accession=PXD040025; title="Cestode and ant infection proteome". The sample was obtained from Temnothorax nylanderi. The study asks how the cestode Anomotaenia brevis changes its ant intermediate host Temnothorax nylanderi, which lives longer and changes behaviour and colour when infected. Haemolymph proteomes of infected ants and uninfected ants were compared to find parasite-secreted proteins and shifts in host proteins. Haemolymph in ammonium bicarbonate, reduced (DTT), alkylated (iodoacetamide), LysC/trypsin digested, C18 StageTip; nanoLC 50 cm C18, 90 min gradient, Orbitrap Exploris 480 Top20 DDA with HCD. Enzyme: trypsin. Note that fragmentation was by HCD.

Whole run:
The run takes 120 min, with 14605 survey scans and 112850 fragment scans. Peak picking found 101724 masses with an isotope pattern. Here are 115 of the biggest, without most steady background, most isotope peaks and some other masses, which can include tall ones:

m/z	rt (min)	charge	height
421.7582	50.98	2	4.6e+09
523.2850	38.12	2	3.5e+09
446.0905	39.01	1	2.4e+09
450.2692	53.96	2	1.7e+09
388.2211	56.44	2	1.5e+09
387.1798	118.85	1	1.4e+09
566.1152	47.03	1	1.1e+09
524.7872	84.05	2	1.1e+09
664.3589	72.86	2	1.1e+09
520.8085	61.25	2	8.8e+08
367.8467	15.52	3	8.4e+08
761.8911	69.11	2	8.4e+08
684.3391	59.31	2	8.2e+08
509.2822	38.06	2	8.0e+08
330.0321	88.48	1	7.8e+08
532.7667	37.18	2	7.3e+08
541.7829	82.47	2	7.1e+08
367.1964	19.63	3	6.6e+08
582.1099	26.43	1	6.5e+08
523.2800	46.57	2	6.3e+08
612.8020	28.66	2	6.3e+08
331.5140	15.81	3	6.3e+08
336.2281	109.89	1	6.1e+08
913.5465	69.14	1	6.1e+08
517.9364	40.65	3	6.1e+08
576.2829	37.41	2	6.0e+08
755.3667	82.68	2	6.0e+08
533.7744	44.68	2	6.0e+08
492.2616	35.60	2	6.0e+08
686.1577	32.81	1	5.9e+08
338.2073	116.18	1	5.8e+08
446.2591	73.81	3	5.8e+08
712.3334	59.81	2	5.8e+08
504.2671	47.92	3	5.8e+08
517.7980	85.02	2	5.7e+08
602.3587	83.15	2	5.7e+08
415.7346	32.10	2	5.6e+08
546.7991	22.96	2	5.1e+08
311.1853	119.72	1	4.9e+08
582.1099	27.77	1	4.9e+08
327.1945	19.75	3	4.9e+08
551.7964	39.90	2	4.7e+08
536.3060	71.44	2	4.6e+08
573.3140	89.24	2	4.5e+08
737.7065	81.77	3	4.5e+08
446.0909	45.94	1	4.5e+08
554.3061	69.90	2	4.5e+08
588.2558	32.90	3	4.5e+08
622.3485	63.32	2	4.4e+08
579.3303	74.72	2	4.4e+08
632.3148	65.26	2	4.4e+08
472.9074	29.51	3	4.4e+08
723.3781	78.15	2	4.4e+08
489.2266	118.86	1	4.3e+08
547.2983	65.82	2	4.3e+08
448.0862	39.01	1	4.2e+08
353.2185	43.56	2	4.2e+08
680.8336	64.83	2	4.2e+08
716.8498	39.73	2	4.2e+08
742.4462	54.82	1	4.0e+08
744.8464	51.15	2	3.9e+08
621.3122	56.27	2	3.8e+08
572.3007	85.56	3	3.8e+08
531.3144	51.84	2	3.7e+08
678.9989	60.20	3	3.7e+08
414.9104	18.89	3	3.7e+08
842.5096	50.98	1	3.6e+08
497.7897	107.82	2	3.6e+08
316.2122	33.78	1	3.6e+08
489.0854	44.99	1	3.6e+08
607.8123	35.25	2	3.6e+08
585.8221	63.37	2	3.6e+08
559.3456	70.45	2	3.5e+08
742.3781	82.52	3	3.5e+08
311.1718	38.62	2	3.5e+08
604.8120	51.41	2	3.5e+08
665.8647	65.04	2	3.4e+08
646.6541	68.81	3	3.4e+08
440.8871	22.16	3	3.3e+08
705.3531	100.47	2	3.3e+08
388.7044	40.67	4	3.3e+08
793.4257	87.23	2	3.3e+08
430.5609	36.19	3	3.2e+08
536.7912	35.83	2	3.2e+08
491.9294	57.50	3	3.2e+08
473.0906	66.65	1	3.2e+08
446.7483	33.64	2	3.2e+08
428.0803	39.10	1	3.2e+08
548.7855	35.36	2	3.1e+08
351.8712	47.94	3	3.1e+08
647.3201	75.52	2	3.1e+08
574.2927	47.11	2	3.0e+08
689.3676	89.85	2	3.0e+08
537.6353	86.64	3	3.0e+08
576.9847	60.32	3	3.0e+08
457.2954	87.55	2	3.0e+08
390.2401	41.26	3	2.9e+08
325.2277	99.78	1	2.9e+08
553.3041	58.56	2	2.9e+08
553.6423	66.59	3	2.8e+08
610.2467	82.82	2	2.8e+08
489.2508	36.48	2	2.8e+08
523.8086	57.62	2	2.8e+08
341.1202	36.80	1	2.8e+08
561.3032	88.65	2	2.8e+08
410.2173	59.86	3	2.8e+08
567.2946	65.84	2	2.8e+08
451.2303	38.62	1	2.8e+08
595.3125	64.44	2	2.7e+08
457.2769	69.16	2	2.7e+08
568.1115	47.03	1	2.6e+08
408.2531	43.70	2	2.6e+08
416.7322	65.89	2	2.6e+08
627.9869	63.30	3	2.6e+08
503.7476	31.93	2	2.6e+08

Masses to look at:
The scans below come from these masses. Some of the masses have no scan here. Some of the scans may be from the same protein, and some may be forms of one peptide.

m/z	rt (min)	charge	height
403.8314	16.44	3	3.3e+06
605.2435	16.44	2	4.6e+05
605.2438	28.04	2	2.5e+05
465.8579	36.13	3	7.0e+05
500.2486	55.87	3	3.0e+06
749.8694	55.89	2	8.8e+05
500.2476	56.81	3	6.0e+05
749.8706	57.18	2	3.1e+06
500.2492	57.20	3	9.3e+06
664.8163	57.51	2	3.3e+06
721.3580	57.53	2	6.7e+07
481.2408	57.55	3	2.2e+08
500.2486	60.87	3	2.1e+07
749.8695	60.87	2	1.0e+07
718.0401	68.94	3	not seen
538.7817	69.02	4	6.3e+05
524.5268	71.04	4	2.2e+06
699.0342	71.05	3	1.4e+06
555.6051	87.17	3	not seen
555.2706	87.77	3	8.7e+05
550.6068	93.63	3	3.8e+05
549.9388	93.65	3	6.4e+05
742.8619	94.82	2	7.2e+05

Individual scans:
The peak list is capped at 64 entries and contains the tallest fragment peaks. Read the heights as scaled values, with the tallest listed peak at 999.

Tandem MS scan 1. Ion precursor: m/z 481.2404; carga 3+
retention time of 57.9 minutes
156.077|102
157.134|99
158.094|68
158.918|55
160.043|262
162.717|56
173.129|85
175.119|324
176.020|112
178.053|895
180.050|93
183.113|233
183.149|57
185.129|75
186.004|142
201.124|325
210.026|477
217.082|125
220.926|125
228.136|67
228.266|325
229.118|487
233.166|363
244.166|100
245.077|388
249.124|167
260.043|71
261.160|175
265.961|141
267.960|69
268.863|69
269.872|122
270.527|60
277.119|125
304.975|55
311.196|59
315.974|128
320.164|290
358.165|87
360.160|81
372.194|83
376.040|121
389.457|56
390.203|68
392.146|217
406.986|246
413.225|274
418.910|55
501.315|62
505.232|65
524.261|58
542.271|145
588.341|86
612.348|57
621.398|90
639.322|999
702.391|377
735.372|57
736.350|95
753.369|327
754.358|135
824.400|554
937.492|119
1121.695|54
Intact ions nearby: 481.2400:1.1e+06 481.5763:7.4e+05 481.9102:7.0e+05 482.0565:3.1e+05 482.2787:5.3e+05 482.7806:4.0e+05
Fragment assignments:
| m/z | ion |
|---|---|
| 175.12 | y1+ |
| 413.23 | y3+ |
| 542.27 | y4+ |
| 639.32 | y5+ |
| 320.16 | y5++ |
| 753.37 | y6+ |
| 824.40 | y7+ |
| 937.49 | y8+ |
| 229.12 | b2+ |
| 358.17 | b3+ |
| 505.23 | b4+ |
| 158.09 | y1-NH3+ |
| 524.26 | y4-H2O+ |
| 736.35 | y6-NH3+ |
| 201.12 | a2+ |
| 372.19 | internal EFL-H2O |
| 390.20 | internal EFL |
| 392.15 | internal DEF |
Best candidate: LDEFLANPETHR
Confidence: 0.99
Protein: Aminopeptidase N (DBV15_03903, A0A4S2KPJ3, Temnothorax longispinosus)

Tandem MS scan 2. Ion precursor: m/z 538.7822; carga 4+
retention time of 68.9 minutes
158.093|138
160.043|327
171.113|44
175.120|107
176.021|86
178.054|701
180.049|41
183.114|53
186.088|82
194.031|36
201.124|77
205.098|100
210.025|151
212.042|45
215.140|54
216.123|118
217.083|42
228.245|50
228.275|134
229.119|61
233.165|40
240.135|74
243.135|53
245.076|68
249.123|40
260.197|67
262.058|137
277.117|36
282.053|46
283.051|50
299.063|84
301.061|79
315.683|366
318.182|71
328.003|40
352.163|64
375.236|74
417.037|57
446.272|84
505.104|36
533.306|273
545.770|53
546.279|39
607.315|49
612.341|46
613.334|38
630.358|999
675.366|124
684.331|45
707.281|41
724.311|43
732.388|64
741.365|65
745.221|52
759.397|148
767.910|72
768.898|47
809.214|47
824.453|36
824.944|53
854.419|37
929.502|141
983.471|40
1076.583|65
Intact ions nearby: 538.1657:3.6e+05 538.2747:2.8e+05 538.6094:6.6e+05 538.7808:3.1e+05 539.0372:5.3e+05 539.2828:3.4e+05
Fragment assignments:
| m/z | ion |
|---|---|
| 260.20 | y2+ |
| 675.37 | y11++ |
| 732.39 | y12++ |
| 767.91 | y13++ |
| 824.45 | y14++ |
| 229.12 | b2+ |
| 759.40 | y13-NH3++ |
| 201.12 | a2+ |
Best candidate: LDEFLANPETH[Carbamidomethyl]RIPSDLK
Confidence: 0.25
Next best: LDEFLANPETHRIPSD[Carbamidomethyl]LK - 0.10
The site of the modification is ambiguous.
Protein: Aminopeptidase N (DBV15_03903, A0A4S2KPJ3, Temnothorax longispinosus), if the peptide is right

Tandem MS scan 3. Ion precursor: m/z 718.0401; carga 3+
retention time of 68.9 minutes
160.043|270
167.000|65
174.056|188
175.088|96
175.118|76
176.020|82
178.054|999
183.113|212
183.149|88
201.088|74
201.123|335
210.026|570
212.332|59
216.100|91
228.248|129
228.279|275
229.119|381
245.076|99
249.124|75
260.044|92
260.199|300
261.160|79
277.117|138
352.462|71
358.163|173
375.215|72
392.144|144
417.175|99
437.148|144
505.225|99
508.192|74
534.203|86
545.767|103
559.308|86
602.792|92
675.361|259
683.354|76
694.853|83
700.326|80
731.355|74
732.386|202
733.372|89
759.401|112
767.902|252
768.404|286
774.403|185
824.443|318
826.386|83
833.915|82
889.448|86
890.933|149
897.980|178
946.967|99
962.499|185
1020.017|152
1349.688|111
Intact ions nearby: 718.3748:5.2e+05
Against scan 1, the neutral mass is about 710.40 Da heavier. Recurring here: that scan's b2+, b3+ and b4+. Moved by the same mass, divided by the ion's charge: scan 1's y5++ to 675.36 (y11++ here).
Fragment assignments:
| m/z | ion |
|---|---|
| 260.20 | y2+ |
| 559.31 | y5+ |
| 675.36 | y11++ |
| 732.39 | y12++ |
| 767.90 | y13++ |
| 824.44 | y14++ |
| 897.98 | y15++ |
| 962.50 | y16++ |
| 1020.02 | y17++ |
| 229.12 | b2+ |
| 358.16 | b3+ |
| 505.23 | b4+ |
| 889.45 | b15++ |
| 946.97 | b16++ |
| 759.40 | y13-NH3++ |
| 201.12 | a2+ |
| 392.14 | internal DEF |
| 768.40 | y13++ isotope |
Best candidate: LDEFLANPETH[Carbamidomethyl]RIPSDLK
Confidence: 0.60
Next best: LDEFLANPE[Carbamidomethyl]THRIPSDLK - 0.10
The site of the modification is ambiguous.
Protein: Aminopeptidase N (DBV15_03903, A0A4S2KPJ3, Temnothorax longispinosus), if the peptide is right

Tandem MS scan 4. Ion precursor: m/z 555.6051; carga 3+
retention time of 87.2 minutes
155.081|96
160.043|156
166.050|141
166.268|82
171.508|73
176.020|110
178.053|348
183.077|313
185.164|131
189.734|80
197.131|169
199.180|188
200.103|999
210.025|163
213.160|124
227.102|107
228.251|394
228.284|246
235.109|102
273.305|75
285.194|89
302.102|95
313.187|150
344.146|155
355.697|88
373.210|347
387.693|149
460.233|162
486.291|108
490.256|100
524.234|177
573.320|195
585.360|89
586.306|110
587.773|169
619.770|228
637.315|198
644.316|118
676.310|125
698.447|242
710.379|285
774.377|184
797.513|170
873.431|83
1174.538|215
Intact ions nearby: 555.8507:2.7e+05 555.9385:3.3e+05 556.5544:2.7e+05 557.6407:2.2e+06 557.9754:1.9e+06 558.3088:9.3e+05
Fragment assignments:
| m/z | ion |
|---|---|
| 524.23 | y4+ |
| 637.32 | y5+ |
| 774.38 | y6+ |
| 387.69 | y6++ |
| 619.77 | y10++ |
| 676.31 | y11++ |
| 200.10 | b2+ |
| 313.19 | b3+ |
| 644.32 | b11++ |
| 460.23 | y4-CH4SO+ |
| 573.32 | y5-CH4SO+ |
| 710.38 | y6-CH4SO+ |
| 1174.54 | y10-CH4SO+ |
| 587.77 | y10-CH4SO++ |
| 183.08 | b2-NH3+ |
| 285.19 | a3+ |
| 344.15 | internal IDD |
Best candidate: AQIIDDAYHLM[Oxidation]MAR isolated at M+1
Confidence: 0.50
Next best: AQIIDDAYHLMM[Oxidation]AR isolated at M+1 - 0.50
The site of the modification is ambiguous.
Protein: Aminopeptidase N (DBV15_03903, A0A4S2KPJ3, Temnothorax longispinosus)

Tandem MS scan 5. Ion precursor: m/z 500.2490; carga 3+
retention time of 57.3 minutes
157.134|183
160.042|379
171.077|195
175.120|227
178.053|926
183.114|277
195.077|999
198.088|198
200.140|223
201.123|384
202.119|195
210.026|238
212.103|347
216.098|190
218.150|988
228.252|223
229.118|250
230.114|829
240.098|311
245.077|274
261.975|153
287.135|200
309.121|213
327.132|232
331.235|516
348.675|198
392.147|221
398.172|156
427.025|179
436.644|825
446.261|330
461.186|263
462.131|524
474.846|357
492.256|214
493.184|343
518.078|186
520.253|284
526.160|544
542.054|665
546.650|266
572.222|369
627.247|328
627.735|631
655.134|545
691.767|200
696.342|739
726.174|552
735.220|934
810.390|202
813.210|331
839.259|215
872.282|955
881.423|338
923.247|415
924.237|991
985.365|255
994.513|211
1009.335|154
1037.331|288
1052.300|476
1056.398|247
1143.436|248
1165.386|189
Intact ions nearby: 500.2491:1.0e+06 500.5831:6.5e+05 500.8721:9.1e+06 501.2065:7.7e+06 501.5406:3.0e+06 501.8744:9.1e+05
Fragment assignments:
| m/z | ion |
|---|---|
| 175.12 | y1+ |
| 696.34 | y5+ |
| 348.68 | y5++ |
| 810.39 | y6+ |
| 881.42 | y7+ |
| 994.51 | y8+ |
| 229.12 | b2+ |
| 201.12 | a2+ |
Best candidate: LDEFLANPETH[Carbamidomethyl]R
Confidence: 0.30
Next best: LDEFLANPE[Carbamidomethyl]THR - 0.05
The site of the modification is ambiguous.
Protein: Aminopeptidase N (DBV15_03903, A0A4S2KPJ3, Temnothorax longispinosus), if the peptide is right

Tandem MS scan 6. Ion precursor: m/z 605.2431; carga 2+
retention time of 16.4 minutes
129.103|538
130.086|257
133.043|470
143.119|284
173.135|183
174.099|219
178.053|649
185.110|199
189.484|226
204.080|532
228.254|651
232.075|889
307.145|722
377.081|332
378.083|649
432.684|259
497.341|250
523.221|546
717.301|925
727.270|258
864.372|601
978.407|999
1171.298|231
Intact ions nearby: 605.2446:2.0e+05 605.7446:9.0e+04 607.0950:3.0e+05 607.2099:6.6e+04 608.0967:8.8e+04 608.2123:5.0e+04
Fragment assignments:
| m/z | ion |
|---|---|
| 307.15 | y2+ |
| 523.22 | y4+ |
| 717.30 | y6+ |
| 864.37 | y7+ |
| 432.68 | y7++ |
| 978.41 | y8+ |
| 232.08 | b2+ |
| 129.10 | y1-H2O+ |
| 130.09 | y1-NH3+ |
| 204.08 | a2+ |
| 133.04 | imm(C(cam)) |
Best candidate: AC[Carbamidomethyl]NFGHSEC[Carbamidomethyl]K
Confidence: 0.99
Protein: Aminopeptidase N (DBV15_03903, A0A4S2KPJ3, Temnothorax longispinosus)

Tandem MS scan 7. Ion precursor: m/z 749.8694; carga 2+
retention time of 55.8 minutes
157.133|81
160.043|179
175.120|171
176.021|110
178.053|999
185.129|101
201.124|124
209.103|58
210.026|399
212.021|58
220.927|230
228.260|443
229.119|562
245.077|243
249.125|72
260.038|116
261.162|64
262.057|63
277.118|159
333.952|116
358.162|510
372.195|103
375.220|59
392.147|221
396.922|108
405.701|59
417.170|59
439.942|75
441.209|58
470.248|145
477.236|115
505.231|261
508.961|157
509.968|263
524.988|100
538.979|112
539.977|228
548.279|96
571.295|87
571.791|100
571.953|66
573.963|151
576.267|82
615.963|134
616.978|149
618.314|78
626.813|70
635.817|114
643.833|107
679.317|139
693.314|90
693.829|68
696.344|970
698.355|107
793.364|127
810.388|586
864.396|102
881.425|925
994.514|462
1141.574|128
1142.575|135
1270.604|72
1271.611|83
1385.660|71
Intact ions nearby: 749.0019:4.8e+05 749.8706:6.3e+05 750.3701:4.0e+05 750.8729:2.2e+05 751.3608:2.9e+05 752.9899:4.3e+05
Against scan 1, this peptide measures about 57.02 Da heavier. The peaks in common include scan 1's b2+, b3+, b4+ and y1+. Moved by the same mass: scan 1's y3+ to 470.25, y5+ to 696.34, y6+ to 810.39, y7+ to 881.43, y8+ to 994.51.
Fragment assignments:
| m/z | ion |
|---|---|
| 175.12 | y1+ |
| 470.25 | y3+ |
| 696.34 | y5+ |
| 810.39 | y6+ |
| 405.70 | y6++ |
| 881.43 | y7+ |
| 441.21 | y7++ |
| 994.51 | y8+ |
| 1141.57 | y9+ |
| 571.30 | y9++ |
| 1270.60 | y10+ |
| 635.82 | y10++ |
| 1385.66 | y11+ |
| 693.31 | y11++ |
| 229.12 | b2+ |
| 358.16 | b3+ |
| 505.23 | b4+ |
| 618.31 | b5+ |
| 679.32 | y5-NH3+ |
| 793.36 | y6-NH3+ |
| 864.40 | y7-NH3+ |
| 626.81 | y10-H2O++ |
| 201.12 | a2+ |
| 477.24 | a4+ |
| 157.13 | internal LA-CO |
| 185.13 | internal LA |
| 245.08 | internal DE |
| 249.13 | internal EF-CO |
| 261.16 | internal FL |
| 277.12 | internal EF |
| 392.15 | internal DEF |
| 1142.58 | y9+ isotope |
| 1271.61 | y10+ isotope |
Best candidate: LDEFLANPETH[Carbamidomethyl]R
Confidence: 0.75
Protein: Aminopeptidase N (DBV15_03903, A0A4S2KPJ3, Temnothorax longispinosus), if the peptide is right

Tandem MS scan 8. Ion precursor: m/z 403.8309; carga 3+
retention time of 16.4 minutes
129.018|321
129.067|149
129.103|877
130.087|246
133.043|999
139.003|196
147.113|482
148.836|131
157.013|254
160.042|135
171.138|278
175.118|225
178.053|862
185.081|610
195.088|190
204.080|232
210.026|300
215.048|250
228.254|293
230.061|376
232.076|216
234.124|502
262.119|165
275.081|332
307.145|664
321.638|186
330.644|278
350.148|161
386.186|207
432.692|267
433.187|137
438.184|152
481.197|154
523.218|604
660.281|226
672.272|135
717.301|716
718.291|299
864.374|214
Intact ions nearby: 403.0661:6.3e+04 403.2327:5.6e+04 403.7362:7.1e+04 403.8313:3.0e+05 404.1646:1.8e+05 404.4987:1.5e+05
Same neutral mass as scan 6, at another charge and at about the same time. The peaks in common include scan 6's b2+, y2+, y4+, y6+, y7+ and y7++.
Fragment assignments:
| m/z | ion |
|---|---|
| 147.11 | y1+ |
| 307.15 | y2+ |
| 523.22 | y4+ |
| 660.28 | y5+ |
| 330.64 | y5++ |
| 717.30 | y6+ |
| 864.37 | y7+ |
| 432.69 | y7++ |
| 232.08 | b2+ |
| 129.10 | y1-H2O+ |
| 130.09 | y1-NH3+ |
| 321.64 | y5-H2O++ |
| 350.15 | y6-H2O++ |
| 481.20 | y8-NH3++ |
| 204.08 | a2+ |
| 133.04 | imm(C(cam)) |
Best candidate: AC[Carbamidomethyl]NFGHSEC[Carbamidomethyl]K
Confidence: 0.99
Protein: Aminopeptidase N (DBV15_03903, A0A4S2KPJ3, Temnothorax longispinosus)

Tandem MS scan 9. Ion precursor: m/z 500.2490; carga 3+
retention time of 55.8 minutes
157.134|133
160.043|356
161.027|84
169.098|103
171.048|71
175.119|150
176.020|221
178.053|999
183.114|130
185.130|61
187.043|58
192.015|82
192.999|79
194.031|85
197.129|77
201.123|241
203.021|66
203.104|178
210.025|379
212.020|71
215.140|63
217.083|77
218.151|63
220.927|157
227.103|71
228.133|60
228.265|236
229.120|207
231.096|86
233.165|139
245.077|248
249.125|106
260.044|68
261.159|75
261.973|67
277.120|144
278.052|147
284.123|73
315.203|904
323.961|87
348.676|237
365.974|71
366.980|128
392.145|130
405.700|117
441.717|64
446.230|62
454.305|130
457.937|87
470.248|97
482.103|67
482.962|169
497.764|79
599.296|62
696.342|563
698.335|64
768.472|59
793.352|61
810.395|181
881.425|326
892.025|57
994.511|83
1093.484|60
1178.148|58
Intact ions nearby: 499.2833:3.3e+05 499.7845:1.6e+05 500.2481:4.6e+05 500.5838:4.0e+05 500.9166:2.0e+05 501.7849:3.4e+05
Against scan 1, this peptide measures about 57.03 Da heavier. Recurring here: scan 1's b2+ and y1+. Shifted by that mass, divided by the ion's charge: that scan's y3+ to 470.25, y4+ to 599.30, y5+ to 696.34, y5++ to 348.68, y6+ to 810.40.
Fragment assignments:
| m/z | ion |
|---|---|
| 175.12 | y1+ |
| 470.25 | y3+ |
| 599.30 | y4+ |
| 696.34 | y5+ |
| 348.68 | y5++ |
| 810.40 | y6+ |
| 405.70 | y6++ |
| 881.43 | y7+ |
| 994.51 | y8+ |
| 497.76 | y8++ |
| 229.12 | b2+ |
| 793.35 | y6-NH3+ |
| 201.12 | a2+ |
| 392.15 | internal DEF |
Best candidate: LDEFLANPETH[Carbamidomethyl]R
Confidence: 0.70
Protein: Aminopeptidase N (DBV15_03903, A0A4S2KPJ3, Temnothorax longispinosus), if the peptide is right

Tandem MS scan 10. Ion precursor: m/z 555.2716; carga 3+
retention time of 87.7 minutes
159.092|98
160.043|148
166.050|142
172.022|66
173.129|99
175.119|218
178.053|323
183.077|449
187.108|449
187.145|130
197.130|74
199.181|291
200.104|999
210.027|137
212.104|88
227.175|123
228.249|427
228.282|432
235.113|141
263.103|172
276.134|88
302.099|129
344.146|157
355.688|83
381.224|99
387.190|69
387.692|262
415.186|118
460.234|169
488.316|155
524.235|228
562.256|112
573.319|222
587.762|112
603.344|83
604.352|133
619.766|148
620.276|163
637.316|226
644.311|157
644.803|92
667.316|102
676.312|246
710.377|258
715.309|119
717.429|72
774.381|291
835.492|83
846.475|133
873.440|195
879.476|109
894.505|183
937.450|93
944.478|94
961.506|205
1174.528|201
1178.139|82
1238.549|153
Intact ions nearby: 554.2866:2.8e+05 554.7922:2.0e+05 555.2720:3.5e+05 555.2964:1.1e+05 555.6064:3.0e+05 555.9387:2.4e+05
Fragment assignments:
| m/z | ion |
|---|---|
| 175.12 | y1+ |
| 524.24 | y4+ |
| 637.32 | y5+ |
| 774.38 | y6+ |
| 387.69 | y6++ |
| 937.45 | y7+ |
| 562.26 | y9++ |
| 1238.55 | y10+ |
| 619.77 | y10++ |
| 676.31 | y11++ |
| 200.10 | b2+ |
| 644.31 | b11++ |
| 460.23 | y4-CH4SO+ |
| 573.32 | y5-CH4SO+ |
| 710.38 | y6-CH4SO+ |
| 873.44 | y7-CH4SO+ |
| 944.48 | y8-CH4SO+ |
| 1174.53 | y10-CH4SO+ |
| 667.32 | y11-H2O++ |
| 183.08 | b2-NH3+ |
| 302.10 | internal DDA |
| 344.15 | internal IDD |
| 415.19 | internal IDDA |
Best candidate: AQIIDDAYHLM[Oxidation]MAR
Confidence: 0.70
Next best: AQIIDDAYHLMM[Oxidation]AR - 0.30
The site of the modification is ambiguous.
Protein: Aminopeptidase N (DBV15_03903, A0A4S2KPJ3, Temnothorax longispinosus)

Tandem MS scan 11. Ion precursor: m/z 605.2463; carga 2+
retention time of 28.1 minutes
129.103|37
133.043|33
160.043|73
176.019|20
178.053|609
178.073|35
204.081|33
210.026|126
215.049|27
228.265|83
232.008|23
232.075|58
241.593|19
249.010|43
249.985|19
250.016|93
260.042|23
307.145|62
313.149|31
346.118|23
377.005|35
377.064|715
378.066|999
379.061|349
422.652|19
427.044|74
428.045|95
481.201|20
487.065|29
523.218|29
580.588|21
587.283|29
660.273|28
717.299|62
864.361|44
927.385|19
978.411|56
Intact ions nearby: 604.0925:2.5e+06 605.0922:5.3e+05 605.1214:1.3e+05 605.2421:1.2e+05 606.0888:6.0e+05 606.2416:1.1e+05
The same precursor as scan 6, but 12 min later. The peaks in common include scan 6's b2+, y2+, y4+, y6+, y7+ and y8+.
Fragment assignments:
| m/z | ion |
|---|---|
| 307.15 | y2+ |
| 523.22 | y4+ |
| 660.27 | y5+ |
| 717.30 | y6+ |
| 864.36 | y7+ |
| 978.41 | y8+ |
| 232.08 | b2+ |
| 346.12 | b3+ |
| 129.10 | y1-H2O+ |
| 204.08 | a2+ |
| 133.04 | imm(C(cam)) |
Best candidate: AC[Carbamidomethyl]NFGHSEC[Carbamidomethyl]K
Confidence: 0.90
Protein: Aminopeptidase N (DBV15_03903, A0A4S2KPJ3, Temnothorax longispinosus)

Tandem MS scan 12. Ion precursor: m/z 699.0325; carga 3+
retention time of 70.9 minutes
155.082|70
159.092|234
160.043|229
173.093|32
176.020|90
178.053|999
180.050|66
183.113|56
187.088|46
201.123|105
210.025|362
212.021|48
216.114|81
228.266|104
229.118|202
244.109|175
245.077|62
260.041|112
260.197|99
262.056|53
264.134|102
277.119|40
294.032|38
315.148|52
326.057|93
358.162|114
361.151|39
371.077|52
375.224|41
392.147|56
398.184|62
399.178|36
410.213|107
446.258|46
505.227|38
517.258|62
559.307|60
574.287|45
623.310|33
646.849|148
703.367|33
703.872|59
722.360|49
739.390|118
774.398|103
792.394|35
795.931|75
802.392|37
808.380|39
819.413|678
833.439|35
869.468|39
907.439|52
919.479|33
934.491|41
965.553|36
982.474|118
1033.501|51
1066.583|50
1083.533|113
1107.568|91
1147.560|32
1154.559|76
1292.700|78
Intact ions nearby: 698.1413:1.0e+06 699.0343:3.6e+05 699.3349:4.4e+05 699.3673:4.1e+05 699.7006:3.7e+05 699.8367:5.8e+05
Compared with scan 1, the neutral mass is about 653.38 Da heavier. Recurring here: scan 1's b2+, b3+ and b4+. Moved by the same mass, divided by the ion's charge: that scan's y5+ to 1292.70 (y11+ here), y5++ to 646.85 (y11++ here).
Fragment assignments:
| m/z | ion |
|---|---|
| 260.20 | y2+ |
| 375.22 | y3+ |
| 559.31 | y5+ |
| 965.55 | y8+ |
| 1292.70 | y11+ |
| 646.85 | y11++ |
| 703.87 | y12++ |
| 739.39 | y13++ |
| 795.93 | y14++ |
| 869.47 | y15++ |
| 229.12 | b2+ |
| 358.16 | b3+ |
| 505.23 | b4+ |
| 201.12 | a2+ |
Best candidate: LDEFLANPETHRIPSDLK
Confidence: 0.99
Protein: Aminopeptidase N (DBV15_03903, A0A4S2KPJ3, Temnothorax longispinosus)

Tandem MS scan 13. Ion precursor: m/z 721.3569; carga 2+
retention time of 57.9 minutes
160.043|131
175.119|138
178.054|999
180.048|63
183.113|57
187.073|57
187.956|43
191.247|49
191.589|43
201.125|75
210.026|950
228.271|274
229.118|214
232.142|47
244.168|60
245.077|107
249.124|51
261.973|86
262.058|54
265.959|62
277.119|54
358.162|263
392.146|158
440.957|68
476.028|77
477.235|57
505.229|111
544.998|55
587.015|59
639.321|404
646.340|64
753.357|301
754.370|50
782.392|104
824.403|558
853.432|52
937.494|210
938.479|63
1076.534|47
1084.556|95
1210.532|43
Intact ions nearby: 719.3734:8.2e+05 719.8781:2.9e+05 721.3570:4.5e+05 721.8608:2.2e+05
Same neutral mass as scan 1, in a different charge state and at about the same time. Shared peaks include that scan's b2+, b3+, b4+, y1+, y5+, y7+ and y8+.
Fragment assignments:
| m/z | ion |
|---|---|
| 175.12 | y1+ |
| 639.32 | y5+ |
| 824.40 | y7+ |
| 937.49 | y8+ |
| 1084.56 | y9+ |
| 229.12 | b2+ |
| 358.16 | b3+ |
| 505.23 | b4+ |
| 201.13 | a2+ |
| 477.24 | a4+ |
| 392.15 | internal DEF |
Best candidate: LDEFLANPETHR
Confidence: 0.99
Protein: Aminopeptidase N (DBV15_03903, A0A4S2KPJ3, Temnothorax longispinosus)

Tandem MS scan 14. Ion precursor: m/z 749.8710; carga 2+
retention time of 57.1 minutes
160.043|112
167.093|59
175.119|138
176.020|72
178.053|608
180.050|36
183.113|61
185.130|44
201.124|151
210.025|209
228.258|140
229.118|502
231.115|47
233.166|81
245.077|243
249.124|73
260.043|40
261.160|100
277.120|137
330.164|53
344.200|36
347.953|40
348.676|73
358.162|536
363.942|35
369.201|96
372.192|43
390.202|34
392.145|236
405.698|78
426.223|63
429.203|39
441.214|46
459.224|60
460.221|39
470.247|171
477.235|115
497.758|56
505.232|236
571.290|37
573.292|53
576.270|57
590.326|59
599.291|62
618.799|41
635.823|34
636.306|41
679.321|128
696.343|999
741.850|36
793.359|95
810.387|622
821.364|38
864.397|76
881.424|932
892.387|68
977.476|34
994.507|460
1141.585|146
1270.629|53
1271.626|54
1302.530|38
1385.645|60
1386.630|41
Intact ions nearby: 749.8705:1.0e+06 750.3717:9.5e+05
Relative to scan 1, the neutral mass is about 57.03 Da heavier. Recurring here: scan 1's b2+, b3+, b4+ and y1+. Shifted by that mass: scan 1's y3+ to 470.25, y4+ to 599.29, y5+ to 696.34, y6+ to 810.39, y7+ to 881.42.
Fragment assignments:
| m/z | ion |
|---|---|
| 175.12 | y1+ |
| 369.20 | y2+ |
| 470.25 | y3+ |
| 599.29 | y4+ |
| 696.34 | y5+ |
| 810.39 | y6+ |
| 405.70 | y6++ |
| 881.42 | y7+ |
| 441.21 | y7++ |
| 994.51 | y8+ |
| 497.76 | y8++ |
| 1141.59 | y9+ |
| 571.29 | y9++ |
| 1270.63 | y10+ |
| 635.82 | y10++ |
| 1385.65 | y11+ |
| 229.12 | b2+ |
| 358.16 | b3+ |
| 505.23 | b4+ |
| 679.32 | y5-NH3+ |
| 793.36 | y6-NH3+ |
| 864.40 | y7-NH3+ |
| 977.48 | y8-NH3+ |
| 201.12 | a2+ |
| 330.16 | a3+ |
| 477.24 | a4+ |
| 185.13 | internal LA |
| 233.17 | internal FL-CO |
| 245.08 | internal DE |
| 249.12 | internal EF-CO |
| 261.16 | internal FL |
| 277.12 | internal EF |
| 372.19 | internal EFL-H2O |
| 390.20 | internal EFL |
| 392.15 | internal DEF |
| 1271.63 | y10+ isotope |
Best candidate: LDEFLANPETH[Carbamidomethyl]R
Confidence: 0.90
Protein: Aminopeptidase N (DBV15_03903, A0A4S2KPJ3, Temnothorax longispinosus)

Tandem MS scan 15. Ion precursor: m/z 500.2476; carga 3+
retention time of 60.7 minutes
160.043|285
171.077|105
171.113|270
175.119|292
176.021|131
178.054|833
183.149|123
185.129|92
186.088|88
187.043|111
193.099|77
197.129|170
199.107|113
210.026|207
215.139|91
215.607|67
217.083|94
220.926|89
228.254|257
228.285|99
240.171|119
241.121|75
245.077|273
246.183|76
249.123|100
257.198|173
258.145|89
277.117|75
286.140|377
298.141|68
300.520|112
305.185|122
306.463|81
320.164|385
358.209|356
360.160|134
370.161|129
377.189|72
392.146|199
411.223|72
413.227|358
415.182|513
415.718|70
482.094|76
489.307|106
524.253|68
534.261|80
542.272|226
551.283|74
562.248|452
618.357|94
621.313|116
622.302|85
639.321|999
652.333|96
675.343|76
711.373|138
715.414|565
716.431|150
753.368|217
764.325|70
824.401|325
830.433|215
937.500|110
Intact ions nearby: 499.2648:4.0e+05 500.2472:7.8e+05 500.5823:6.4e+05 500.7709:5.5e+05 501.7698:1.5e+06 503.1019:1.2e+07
Compared with scan 1, the neutral mass is about 57.02 Da heavier. The peaks in common include that scan's y1+, y3+, y4+, y5+, y5++, y6+, y7+ and y8+. Shifted by that mass: scan 1's b2+ to 286.14, b3+ to 415.18, b4+ to 562.25.
Fragment assignments:
| m/z | ion |
|---|---|
| 175.12 | y1+ |
| 413.23 | y3+ |
| 542.27 | y4+ |
| 639.32 | y5+ |
| 320.16 | y5++ |
| 753.37 | y6+ |
| 377.19 | y6++ |
| 824.40 | y7+ |
| 937.50 | y8+ |
| 171.11 | b1+ |
| 286.14 | b2+ |
| 415.18 | b3+ |
| 562.25 | b4+ |
| 675.34 | b5+ |
| 524.25 | y4-H2O+ |
| 621.31 | y5-H2O+ |
| 622.30 | y5-NH3+ |
| 534.26 | y9-NH3++ |
| 258.15 | a2+ |
| 185.13 | internal LA |
| 186.09 | internal AN |
| 217.08 | internal DE-CO |
| 245.08 | internal DE |
| 249.12 | internal EF-CO |
| 277.12 | internal EF |
| 392.15 | internal DEF |
Best candidate: [Carbamidomethyl]-LDEFLANPETHR
Confidence: 0.90
Protein: Aminopeptidase N (DBV15_03903, A0A4S2KPJ3, Temnothorax longispinosus)

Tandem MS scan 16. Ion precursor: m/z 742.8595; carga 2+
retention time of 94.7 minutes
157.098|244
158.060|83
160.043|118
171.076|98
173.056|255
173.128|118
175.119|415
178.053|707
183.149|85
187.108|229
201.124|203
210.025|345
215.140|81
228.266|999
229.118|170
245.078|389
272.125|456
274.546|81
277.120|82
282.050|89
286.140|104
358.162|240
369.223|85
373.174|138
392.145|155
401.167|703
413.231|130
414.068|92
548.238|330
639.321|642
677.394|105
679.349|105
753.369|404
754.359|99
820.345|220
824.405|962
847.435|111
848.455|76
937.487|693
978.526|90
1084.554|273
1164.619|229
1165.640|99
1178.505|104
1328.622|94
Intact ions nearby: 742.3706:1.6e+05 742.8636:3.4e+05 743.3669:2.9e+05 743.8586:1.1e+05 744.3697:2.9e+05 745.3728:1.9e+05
Compared with scan 15, this peptide measures about 14.02 Da lighter. The peaks in common include that scan's y1+, y3+, y5+, y6+, y7+ and y8+. Shifted by that mass: that scan's b1+ to 157.10, b2+ to 272.13, b3+ to 401.17, b4+ to 548.24.
Fragment assignments:
| m/z | ion |
|---|---|
| 175.12 | y1+ |
| 413.23 | y3+ |
| 639.32 | y5+ |
| 753.37 | y6+ |
| 824.41 | y7+ |
| 937.49 | y8+ |
| 1084.55 | y9+ |
| 1328.62 | y11+ |
| 157.10 | b1+ |
| 272.13 | b2+ |
| 401.17 | b3+ |
| 548.24 | b4+ |
| 373.17 | a3+ |
| 245.08 | internal DE |
| 277.12 | internal EF |
| 392.15 | internal DEF |
Best candidate: [Carbamyl]-LDEFLANPETHR
Confidence: 0.90
Protein: Aminopeptidase N (DBV15_03903, A0A4S2KPJ3, Temnothorax longispinosus)

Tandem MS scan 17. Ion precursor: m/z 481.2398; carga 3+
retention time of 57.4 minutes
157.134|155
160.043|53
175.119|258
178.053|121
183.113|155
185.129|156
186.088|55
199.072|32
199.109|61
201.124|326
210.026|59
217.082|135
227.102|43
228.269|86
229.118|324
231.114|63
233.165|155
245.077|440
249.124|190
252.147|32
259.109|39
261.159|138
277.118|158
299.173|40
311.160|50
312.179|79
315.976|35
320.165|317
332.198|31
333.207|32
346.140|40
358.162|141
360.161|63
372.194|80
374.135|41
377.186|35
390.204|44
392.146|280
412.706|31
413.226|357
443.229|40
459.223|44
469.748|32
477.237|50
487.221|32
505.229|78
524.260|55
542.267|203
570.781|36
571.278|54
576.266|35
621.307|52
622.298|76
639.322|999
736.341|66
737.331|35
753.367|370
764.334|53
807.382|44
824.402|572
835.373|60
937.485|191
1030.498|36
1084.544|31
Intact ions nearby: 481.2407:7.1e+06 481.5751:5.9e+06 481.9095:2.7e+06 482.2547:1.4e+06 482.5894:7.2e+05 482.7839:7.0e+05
Same neutral mass as scan 13, at another charge. The peaks in common include that scan's b2+, b3+, b4+, y1+, y5+, y7+ and y8+.
Fragment assignments:
| m/z | ion |
|---|---|
| 175.12 | y1+ |
| 312.18 | y2+ |
| 413.23 | y3+ |
| 542.27 | y4+ |
| 639.32 | y5+ |
| 320.17 | y5++ |
| 753.37 | y6+ |
| 377.19 | y6++ |
| 824.40 | y7+ |
| 412.71 | y7++ |
| 937.49 | y8+ |
| 229.12 | b2+ |
| 358.16 | b3+ |
| 505.23 | b4+ |
| 524.26 | y4-H2O+ |
| 621.31 | y5-H2O+ |
| 622.30 | y5-NH3+ |
| 311.16 | y5-H2O++ |
| 736.34 | y6-NH3+ |
| 807.38 | y7-NH3+ |
| 487.22 | b4-H2O+ |
| 201.12 | a2+ |
| 477.24 | a4+ |
| 157.13 | internal LA-CO |
| 185.13 | internal LA |
| 186.09 | internal AN |
| 199.11 | internal PE-CO |
| 217.08 | internal DE-CO |
| 227.10 | internal PE |
| 233.17 | internal FL-CO |
| 245.08 | internal DE |
| 249.12 | internal EF-CO |
| 259.11 | internal EF-H2O |
| 261.16 | internal FL |
| 277.12 | internal EF |
| 299.17 | internal LAN |
| 332.20 | internal FLA |
| 372.19 | internal EFL-H2O |
| 374.14 | internal DEF-H2O |
| 390.20 | internal EFL |
| 392.15 | internal DEF |
Best candidate: LDEFLANPETHR
Confidence: 0.99
Protein: Aminopeptidase N (DBV15_03903, A0A4S2KPJ3, Temnothorax longispinosus)

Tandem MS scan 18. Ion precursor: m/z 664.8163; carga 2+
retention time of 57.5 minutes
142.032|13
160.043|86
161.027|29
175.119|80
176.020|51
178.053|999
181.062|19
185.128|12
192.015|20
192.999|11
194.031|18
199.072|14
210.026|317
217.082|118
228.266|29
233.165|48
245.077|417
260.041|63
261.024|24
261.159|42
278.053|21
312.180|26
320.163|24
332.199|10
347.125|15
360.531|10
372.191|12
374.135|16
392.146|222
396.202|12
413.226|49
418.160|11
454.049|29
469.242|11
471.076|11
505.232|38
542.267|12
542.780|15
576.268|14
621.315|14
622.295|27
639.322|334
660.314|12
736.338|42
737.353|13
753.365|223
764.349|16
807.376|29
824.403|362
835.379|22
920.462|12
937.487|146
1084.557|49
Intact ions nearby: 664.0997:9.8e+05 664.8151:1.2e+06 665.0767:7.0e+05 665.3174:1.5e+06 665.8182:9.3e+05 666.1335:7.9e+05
Against scan 17, the neutral mass is about 113.08 Da lighter. The peaks in common include that scan's y2+, y3+, y4+, y5+, y5++, y6+, y7+ and y8+. Moved by the same mass: that scan's b3+ to 245.08 (b2+ here), b4+ to 392.15 (b3+ here).
Fragment assignments:
| m/z | ion |
|---|---|
| 175.12 | y1+ |
| 312.18 | y2+ |
| 413.23 | y3+ |
| 542.27 | y4+ |
| 639.32 | y5+ |
| 320.16 | y5++ |
| 753.37 | y6+ |
| 824.40 | y7+ |
| 937.49 | y8+ |
| 469.24 | y8++ |
| 1084.56 | y9+ |
| 542.78 | y9++ |
| 245.08 | b2+ |
| 392.15 | b3+ |
| 505.23 | b4+ |
| 576.27 | b5+ |
| 396.20 | y3-NH3+ |
| 621.32 | y5-H2O+ |
| 622.30 | y5-NH3+ |
| 736.34 | y6-NH3+ |
| 807.38 | y7-NH3+ |
| 920.46 | y8-NH3+ |
| 374.14 | b3-H2O+ |
| 217.08 | a2+ |
| 185.13 | internal LA |
| 233.17 | internal FL-CO |
| 261.16 | internal FL |
| 332.20 | internal FLA |
Best candidate: DEFLANPETHR
Confidence: 0.99
Protein: Aminopeptidase N (DBV15_03903, A0A4S2KPJ3, Temnothorax longispinosus)

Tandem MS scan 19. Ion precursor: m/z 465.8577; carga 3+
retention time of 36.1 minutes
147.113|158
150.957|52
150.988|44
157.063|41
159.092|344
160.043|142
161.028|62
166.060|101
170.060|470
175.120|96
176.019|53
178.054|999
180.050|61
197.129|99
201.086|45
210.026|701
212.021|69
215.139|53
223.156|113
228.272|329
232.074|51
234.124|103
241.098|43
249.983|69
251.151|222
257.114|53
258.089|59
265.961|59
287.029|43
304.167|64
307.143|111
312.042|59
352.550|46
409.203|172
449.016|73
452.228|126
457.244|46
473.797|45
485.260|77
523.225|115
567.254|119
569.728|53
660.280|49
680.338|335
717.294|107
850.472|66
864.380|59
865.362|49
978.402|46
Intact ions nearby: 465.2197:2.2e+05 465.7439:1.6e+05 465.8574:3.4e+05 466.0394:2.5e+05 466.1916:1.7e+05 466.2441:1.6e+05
Against scan 11, the neutral mass is about 186.07 Da heavier. The peaks in common include scan 11's y2+, y4+, y5+, y6+, y7+ and y8+.
Fragment assignments:
| m/z | ion |
|---|---|
| 147.11 | y1+ |
| 307.14 | y2+ |
| 523.23 | y4+ |
| 660.28 | y5+ |
| 717.29 | y6+ |
| 864.38 | y7+ |
| 978.40 | y8+ |
| 569.73 | y9++ |
| 159.09 | imm(W) |
Best candidate: WAC[Carbamidomethyl]NFGHSEC[Carbamidomethyl]K
Confidence: 0.99
Protein: Aminopeptidase N (DBV15_03903, A0A4S2KPJ3, Temnothorax longispinosus)

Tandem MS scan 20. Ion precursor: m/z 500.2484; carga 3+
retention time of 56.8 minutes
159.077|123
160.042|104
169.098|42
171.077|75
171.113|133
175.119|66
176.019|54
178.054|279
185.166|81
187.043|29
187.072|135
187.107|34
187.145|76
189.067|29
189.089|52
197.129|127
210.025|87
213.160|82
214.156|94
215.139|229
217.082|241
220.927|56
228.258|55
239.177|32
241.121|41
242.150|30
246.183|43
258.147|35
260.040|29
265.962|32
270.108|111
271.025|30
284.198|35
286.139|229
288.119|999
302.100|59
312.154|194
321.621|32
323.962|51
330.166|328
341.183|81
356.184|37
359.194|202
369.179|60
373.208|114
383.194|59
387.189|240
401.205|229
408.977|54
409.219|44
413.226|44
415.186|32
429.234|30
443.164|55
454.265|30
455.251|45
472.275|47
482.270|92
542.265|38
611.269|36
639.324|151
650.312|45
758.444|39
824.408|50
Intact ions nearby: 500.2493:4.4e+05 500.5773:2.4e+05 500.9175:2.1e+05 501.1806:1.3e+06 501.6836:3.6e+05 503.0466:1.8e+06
Same precursor as scan 15, but 4 min earlier. Shared peaks include scan 15's b1+, b2+, b3+, y1+, y3+, y4+, y5+ and y7+.
Fragment assignments:
| m/z | ion |
|---|---|
| 175.12 | y1+ |
| 413.23 | y3+ |
| 542.27 | y4+ |
| 639.32 | y5+ |
| 824.41 | y7+ |
| 171.11 | b1+ |
| 286.14 | b2+ |
| 415.19 | b3+ |
| 258.15 | a2+ |
| 387.19 | a3+ |
Best candidate: [Carbamidomethyl]-LDEFLANPETHR
Confidence: 0.65
Next best: LD[Carbamidomethyl]EFLANPETHR - 0.05
The site of the modification is ambiguous.
Protein: Aminopeptidase N (DBV15_03903, A0A4S2KPJ3, Temnothorax longispinosus), if the peptide is right

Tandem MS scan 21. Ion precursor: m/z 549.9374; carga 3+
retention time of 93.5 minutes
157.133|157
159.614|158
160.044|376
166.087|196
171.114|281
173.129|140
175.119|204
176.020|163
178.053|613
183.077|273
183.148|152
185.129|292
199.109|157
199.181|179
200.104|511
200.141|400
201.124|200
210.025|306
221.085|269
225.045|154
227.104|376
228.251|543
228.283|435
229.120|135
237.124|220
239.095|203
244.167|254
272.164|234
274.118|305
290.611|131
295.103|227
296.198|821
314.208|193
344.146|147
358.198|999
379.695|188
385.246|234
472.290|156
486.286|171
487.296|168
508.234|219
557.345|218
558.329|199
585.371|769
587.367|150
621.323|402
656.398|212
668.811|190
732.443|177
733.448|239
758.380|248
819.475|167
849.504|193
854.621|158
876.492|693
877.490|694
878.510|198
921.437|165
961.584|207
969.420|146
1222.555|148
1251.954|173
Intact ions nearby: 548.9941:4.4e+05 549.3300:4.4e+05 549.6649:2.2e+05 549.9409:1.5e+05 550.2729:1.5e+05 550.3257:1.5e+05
Fragment assignments:
| m/z | ion |
|---|---|
| 175.12 | y1+ |
| 508.23 | y4+ |
| 621.32 | y5+ |
| 758.38 | y6+ |
| 379.70 | y6++ |
| 921.44 | y7+ |
| 1222.56 | y10+ |
| 200.10 | b2+ |
| 183.08 | b2-NH3+ |
Best candidate: AQIIDDAYHLMMAR
Confidence: 0.90
Protein: Aminopeptidase N (DBV15_03903, A0A4S2KPJ3, Temnothorax longispinosus)

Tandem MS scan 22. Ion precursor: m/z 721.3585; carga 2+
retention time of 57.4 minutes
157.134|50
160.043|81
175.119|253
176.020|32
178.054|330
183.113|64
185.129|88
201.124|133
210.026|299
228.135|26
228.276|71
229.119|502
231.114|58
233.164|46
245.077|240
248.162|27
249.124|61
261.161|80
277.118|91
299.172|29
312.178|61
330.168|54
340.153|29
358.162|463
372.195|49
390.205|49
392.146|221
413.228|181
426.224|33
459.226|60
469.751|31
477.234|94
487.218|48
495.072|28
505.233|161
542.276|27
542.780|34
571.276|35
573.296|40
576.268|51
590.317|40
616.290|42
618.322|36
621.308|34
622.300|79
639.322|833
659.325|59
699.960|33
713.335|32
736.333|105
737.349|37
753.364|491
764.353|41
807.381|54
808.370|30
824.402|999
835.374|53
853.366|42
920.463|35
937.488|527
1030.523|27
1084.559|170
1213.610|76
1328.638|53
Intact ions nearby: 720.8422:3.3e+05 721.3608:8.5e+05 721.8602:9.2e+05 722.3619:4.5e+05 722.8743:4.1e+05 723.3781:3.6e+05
Same neutral mass as scan 1, at another charge. Recurring here: that scan's b4+, y1+, y3+, y4+, y5+, y6+, y7+ and y8+.
Fragment assignments:
| m/z | ion |
|---|---|
| 175.12 | y1+ |
| 312.18 | y2+ |
| 413.23 | y3+ |
| 542.28 | y4+ |
| 639.32 | y5+ |
| 753.36 | y6+ |
| 824.40 | y7+ |
| 937.49 | y8+ |
| 1084.56 | y9+ |
| 542.78 | y9++ |
| 1213.61 | y10+ |
| 1328.64 | y11+ |
| 229.12 | b2+ |
| 358.16 | b3+ |
| 505.23 | b4+ |
| 618.32 | b5+ |
| 621.31 | y5-H2O+ |
| 622.30 | y5-NH3+ |
| 736.33 | y6-NH3+ |
| 807.38 | y7-NH3+ |
| 920.46 | y8-NH3+ |
| 340.15 | b3-H2O+ |
| 487.22 | b4-H2O+ |
| 201.12 | a2+ |
| 330.17 | a3+ |
| 477.23 | a4+ |
| 590.32 | a5+ |
| 157.13 | internal LA-CO |
| 185.13 | internal LA |
| 233.16 | internal FL-CO |
| 245.08 | internal DE |
| 249.12 | internal EF-CO |
| 261.16 | internal FL |
| 277.12 | internal EF |
| 299.17 | internal LAN |
| 372.20 | internal EFL-H2O |
| 390.21 | internal EFL |
| 392.15 | internal DEF |
Best candidate: LDEFLANPETHR
Confidence: 0.99
Protein: Aminopeptidase N (DBV15_03903, A0A4S2KPJ3, Temnothorax longispinosus)

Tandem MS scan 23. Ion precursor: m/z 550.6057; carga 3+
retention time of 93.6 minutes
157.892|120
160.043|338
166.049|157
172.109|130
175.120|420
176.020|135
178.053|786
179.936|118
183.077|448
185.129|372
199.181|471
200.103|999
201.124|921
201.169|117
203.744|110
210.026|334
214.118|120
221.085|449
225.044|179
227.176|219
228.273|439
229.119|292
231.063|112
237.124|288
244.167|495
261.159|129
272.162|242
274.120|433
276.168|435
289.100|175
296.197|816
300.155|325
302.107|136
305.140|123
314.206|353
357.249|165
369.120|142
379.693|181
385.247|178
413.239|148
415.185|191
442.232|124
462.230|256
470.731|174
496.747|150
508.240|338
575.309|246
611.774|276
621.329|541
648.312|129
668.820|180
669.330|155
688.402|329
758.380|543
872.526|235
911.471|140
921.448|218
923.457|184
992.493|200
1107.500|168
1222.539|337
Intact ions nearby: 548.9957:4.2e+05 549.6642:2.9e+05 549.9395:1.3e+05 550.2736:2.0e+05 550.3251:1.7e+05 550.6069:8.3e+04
Fragment assignments:
| m/z | ion |
|---|---|
| 175.12 | y1+ |
| 508.24 | y4+ |
| 621.33 | y5+ |
| 758.38 | y6+ |
| 379.69 | y6++ |
| 921.45 | y7+ |
| 992.49 | y8+ |
| 496.75 | y8++ |
| 1107.50 | y9+ |
| 1222.54 | y10+ |
| 611.77 | y10++ |
| 200.10 | b2+ |
| 183.08 | b2-NH3+ |
| 172.11 | a2+ |
| 415.19 | internal IDDA |
Best candidate: AQIIDDAYHLMMAR isolated at M+2
Confidence: 0.99
Protein: Aminopeptidase N (DBV15_03903, A0A4S2KPJ3, Temnothorax longispinosus)

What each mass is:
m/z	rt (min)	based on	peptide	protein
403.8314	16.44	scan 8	AC[Carbamidomethyl]NFGHSEC[Carbamidomethyl]K	Aminopeptidase N (A0A4S2KPJ3)
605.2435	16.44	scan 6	AC[Carbamidomethyl]NFGHSEC[Carbamidomethyl]K	Aminopeptidase N (A0A4S2KPJ3)
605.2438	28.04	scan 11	AC[Carbamidomethyl]NFGHSEC[Carbamidomethyl]K	Aminopeptidase N (A0A4S2KPJ3)
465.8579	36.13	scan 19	WAC[Carbamidomethyl]NFGHSEC[Carbamidomethyl]K	Aminopeptidase N (A0A4S2KPJ3)
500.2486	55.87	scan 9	LDEFLANPETH[Carbamidomethyl]R (uncertain)	Aminopeptidase N (A0A4S2KPJ3), if the peptide is right
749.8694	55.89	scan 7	LDEFLANPETH[Carbamidomethyl]R (uncertain)	Aminopeptidase N (A0A4S2KPJ3), if the peptide is right
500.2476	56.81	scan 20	[Carbamidomethyl]-LDEFLANPETHR (uncertain)	Aminopeptidase N (A0A4S2KPJ3), if the peptide is right
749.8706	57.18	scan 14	LDEFLANPETH[Carbamidomethyl]R	Aminopeptidase N (A0A4S2KPJ3)
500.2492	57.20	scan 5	LDEFLANPETH[Carbamidomethyl]R (only a guess)	Aminopeptidase N (A0A4S2KPJ3), if the peptide is right
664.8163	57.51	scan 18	DEFLANPETHR	Aminopeptidase N (A0A4S2KPJ3)
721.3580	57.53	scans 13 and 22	LDEFLANPETHR	Aminopeptidase N (A0A4S2KPJ3)
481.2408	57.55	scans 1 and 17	LDEFLANPETHR	Aminopeptidase N (A0A4S2KPJ3)
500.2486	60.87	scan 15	[Carbamidomethyl]-LDEFLANPETHR	Aminopeptidase N (A0A4S2KPJ3)
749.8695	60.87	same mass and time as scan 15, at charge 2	[Carbamidomethyl]-LDEFLANPETHR	Aminopeptidase N (A0A4S2KPJ3)
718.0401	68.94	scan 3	LDEFLANPETH[Carbamidomethyl]RIPSDLK (uncertain)	Aminopeptidase N (A0A4S2KPJ3), if the peptide is right
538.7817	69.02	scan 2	LDEFLANPETH[Carbamidomethyl]RIPSDLK (only a guess)	Aminopeptidase N (A0A4S2KPJ3), if the peptide is right
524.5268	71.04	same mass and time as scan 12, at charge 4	LDEFLANPETHRIPSDLK	Aminopeptidase N (A0A4S2KPJ3)
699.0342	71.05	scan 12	LDEFLANPETHRIPSDLK	Aminopeptidase N (A0A4S2KPJ3)
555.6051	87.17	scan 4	AQIIDDAYHLM[Oxidation]MAR isolated at M+1 (site uncertain)	Aminopeptidase N (A0A4S2KPJ3)
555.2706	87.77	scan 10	AQIIDDAYHLM[Oxidation]MAR (site uncertain)	Aminopeptidase N (A0A4S2KPJ3)
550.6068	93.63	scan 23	AQIIDDAYHLMMAR isolated at M+2	Aminopeptidase N (A0A4S2KPJ3)
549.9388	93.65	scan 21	AQIIDDAYHLMMAR	Aminopeptidase N (A0A4S2KPJ3)
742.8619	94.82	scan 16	[Carbamyl]-LDEFLANPETHR	Aminopeptidase N (A0A4S2KPJ3)

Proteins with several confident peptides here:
- Scans 1, 4, 6, 8, 10, 11, 12, 13, 14, 15, 16, 17, 18, 19, 21, 22 and 23: 6 peptides of Aminopeptidase N (DBV15_03903, A0A4S2KPJ3, Temnothorax longispinosus). These scans cover residues 3111-3121, 3262-3275 and 3374-3391 of its 8862 residues. Scans 2, 3, 5, 7, 9 and 20 may belong here too.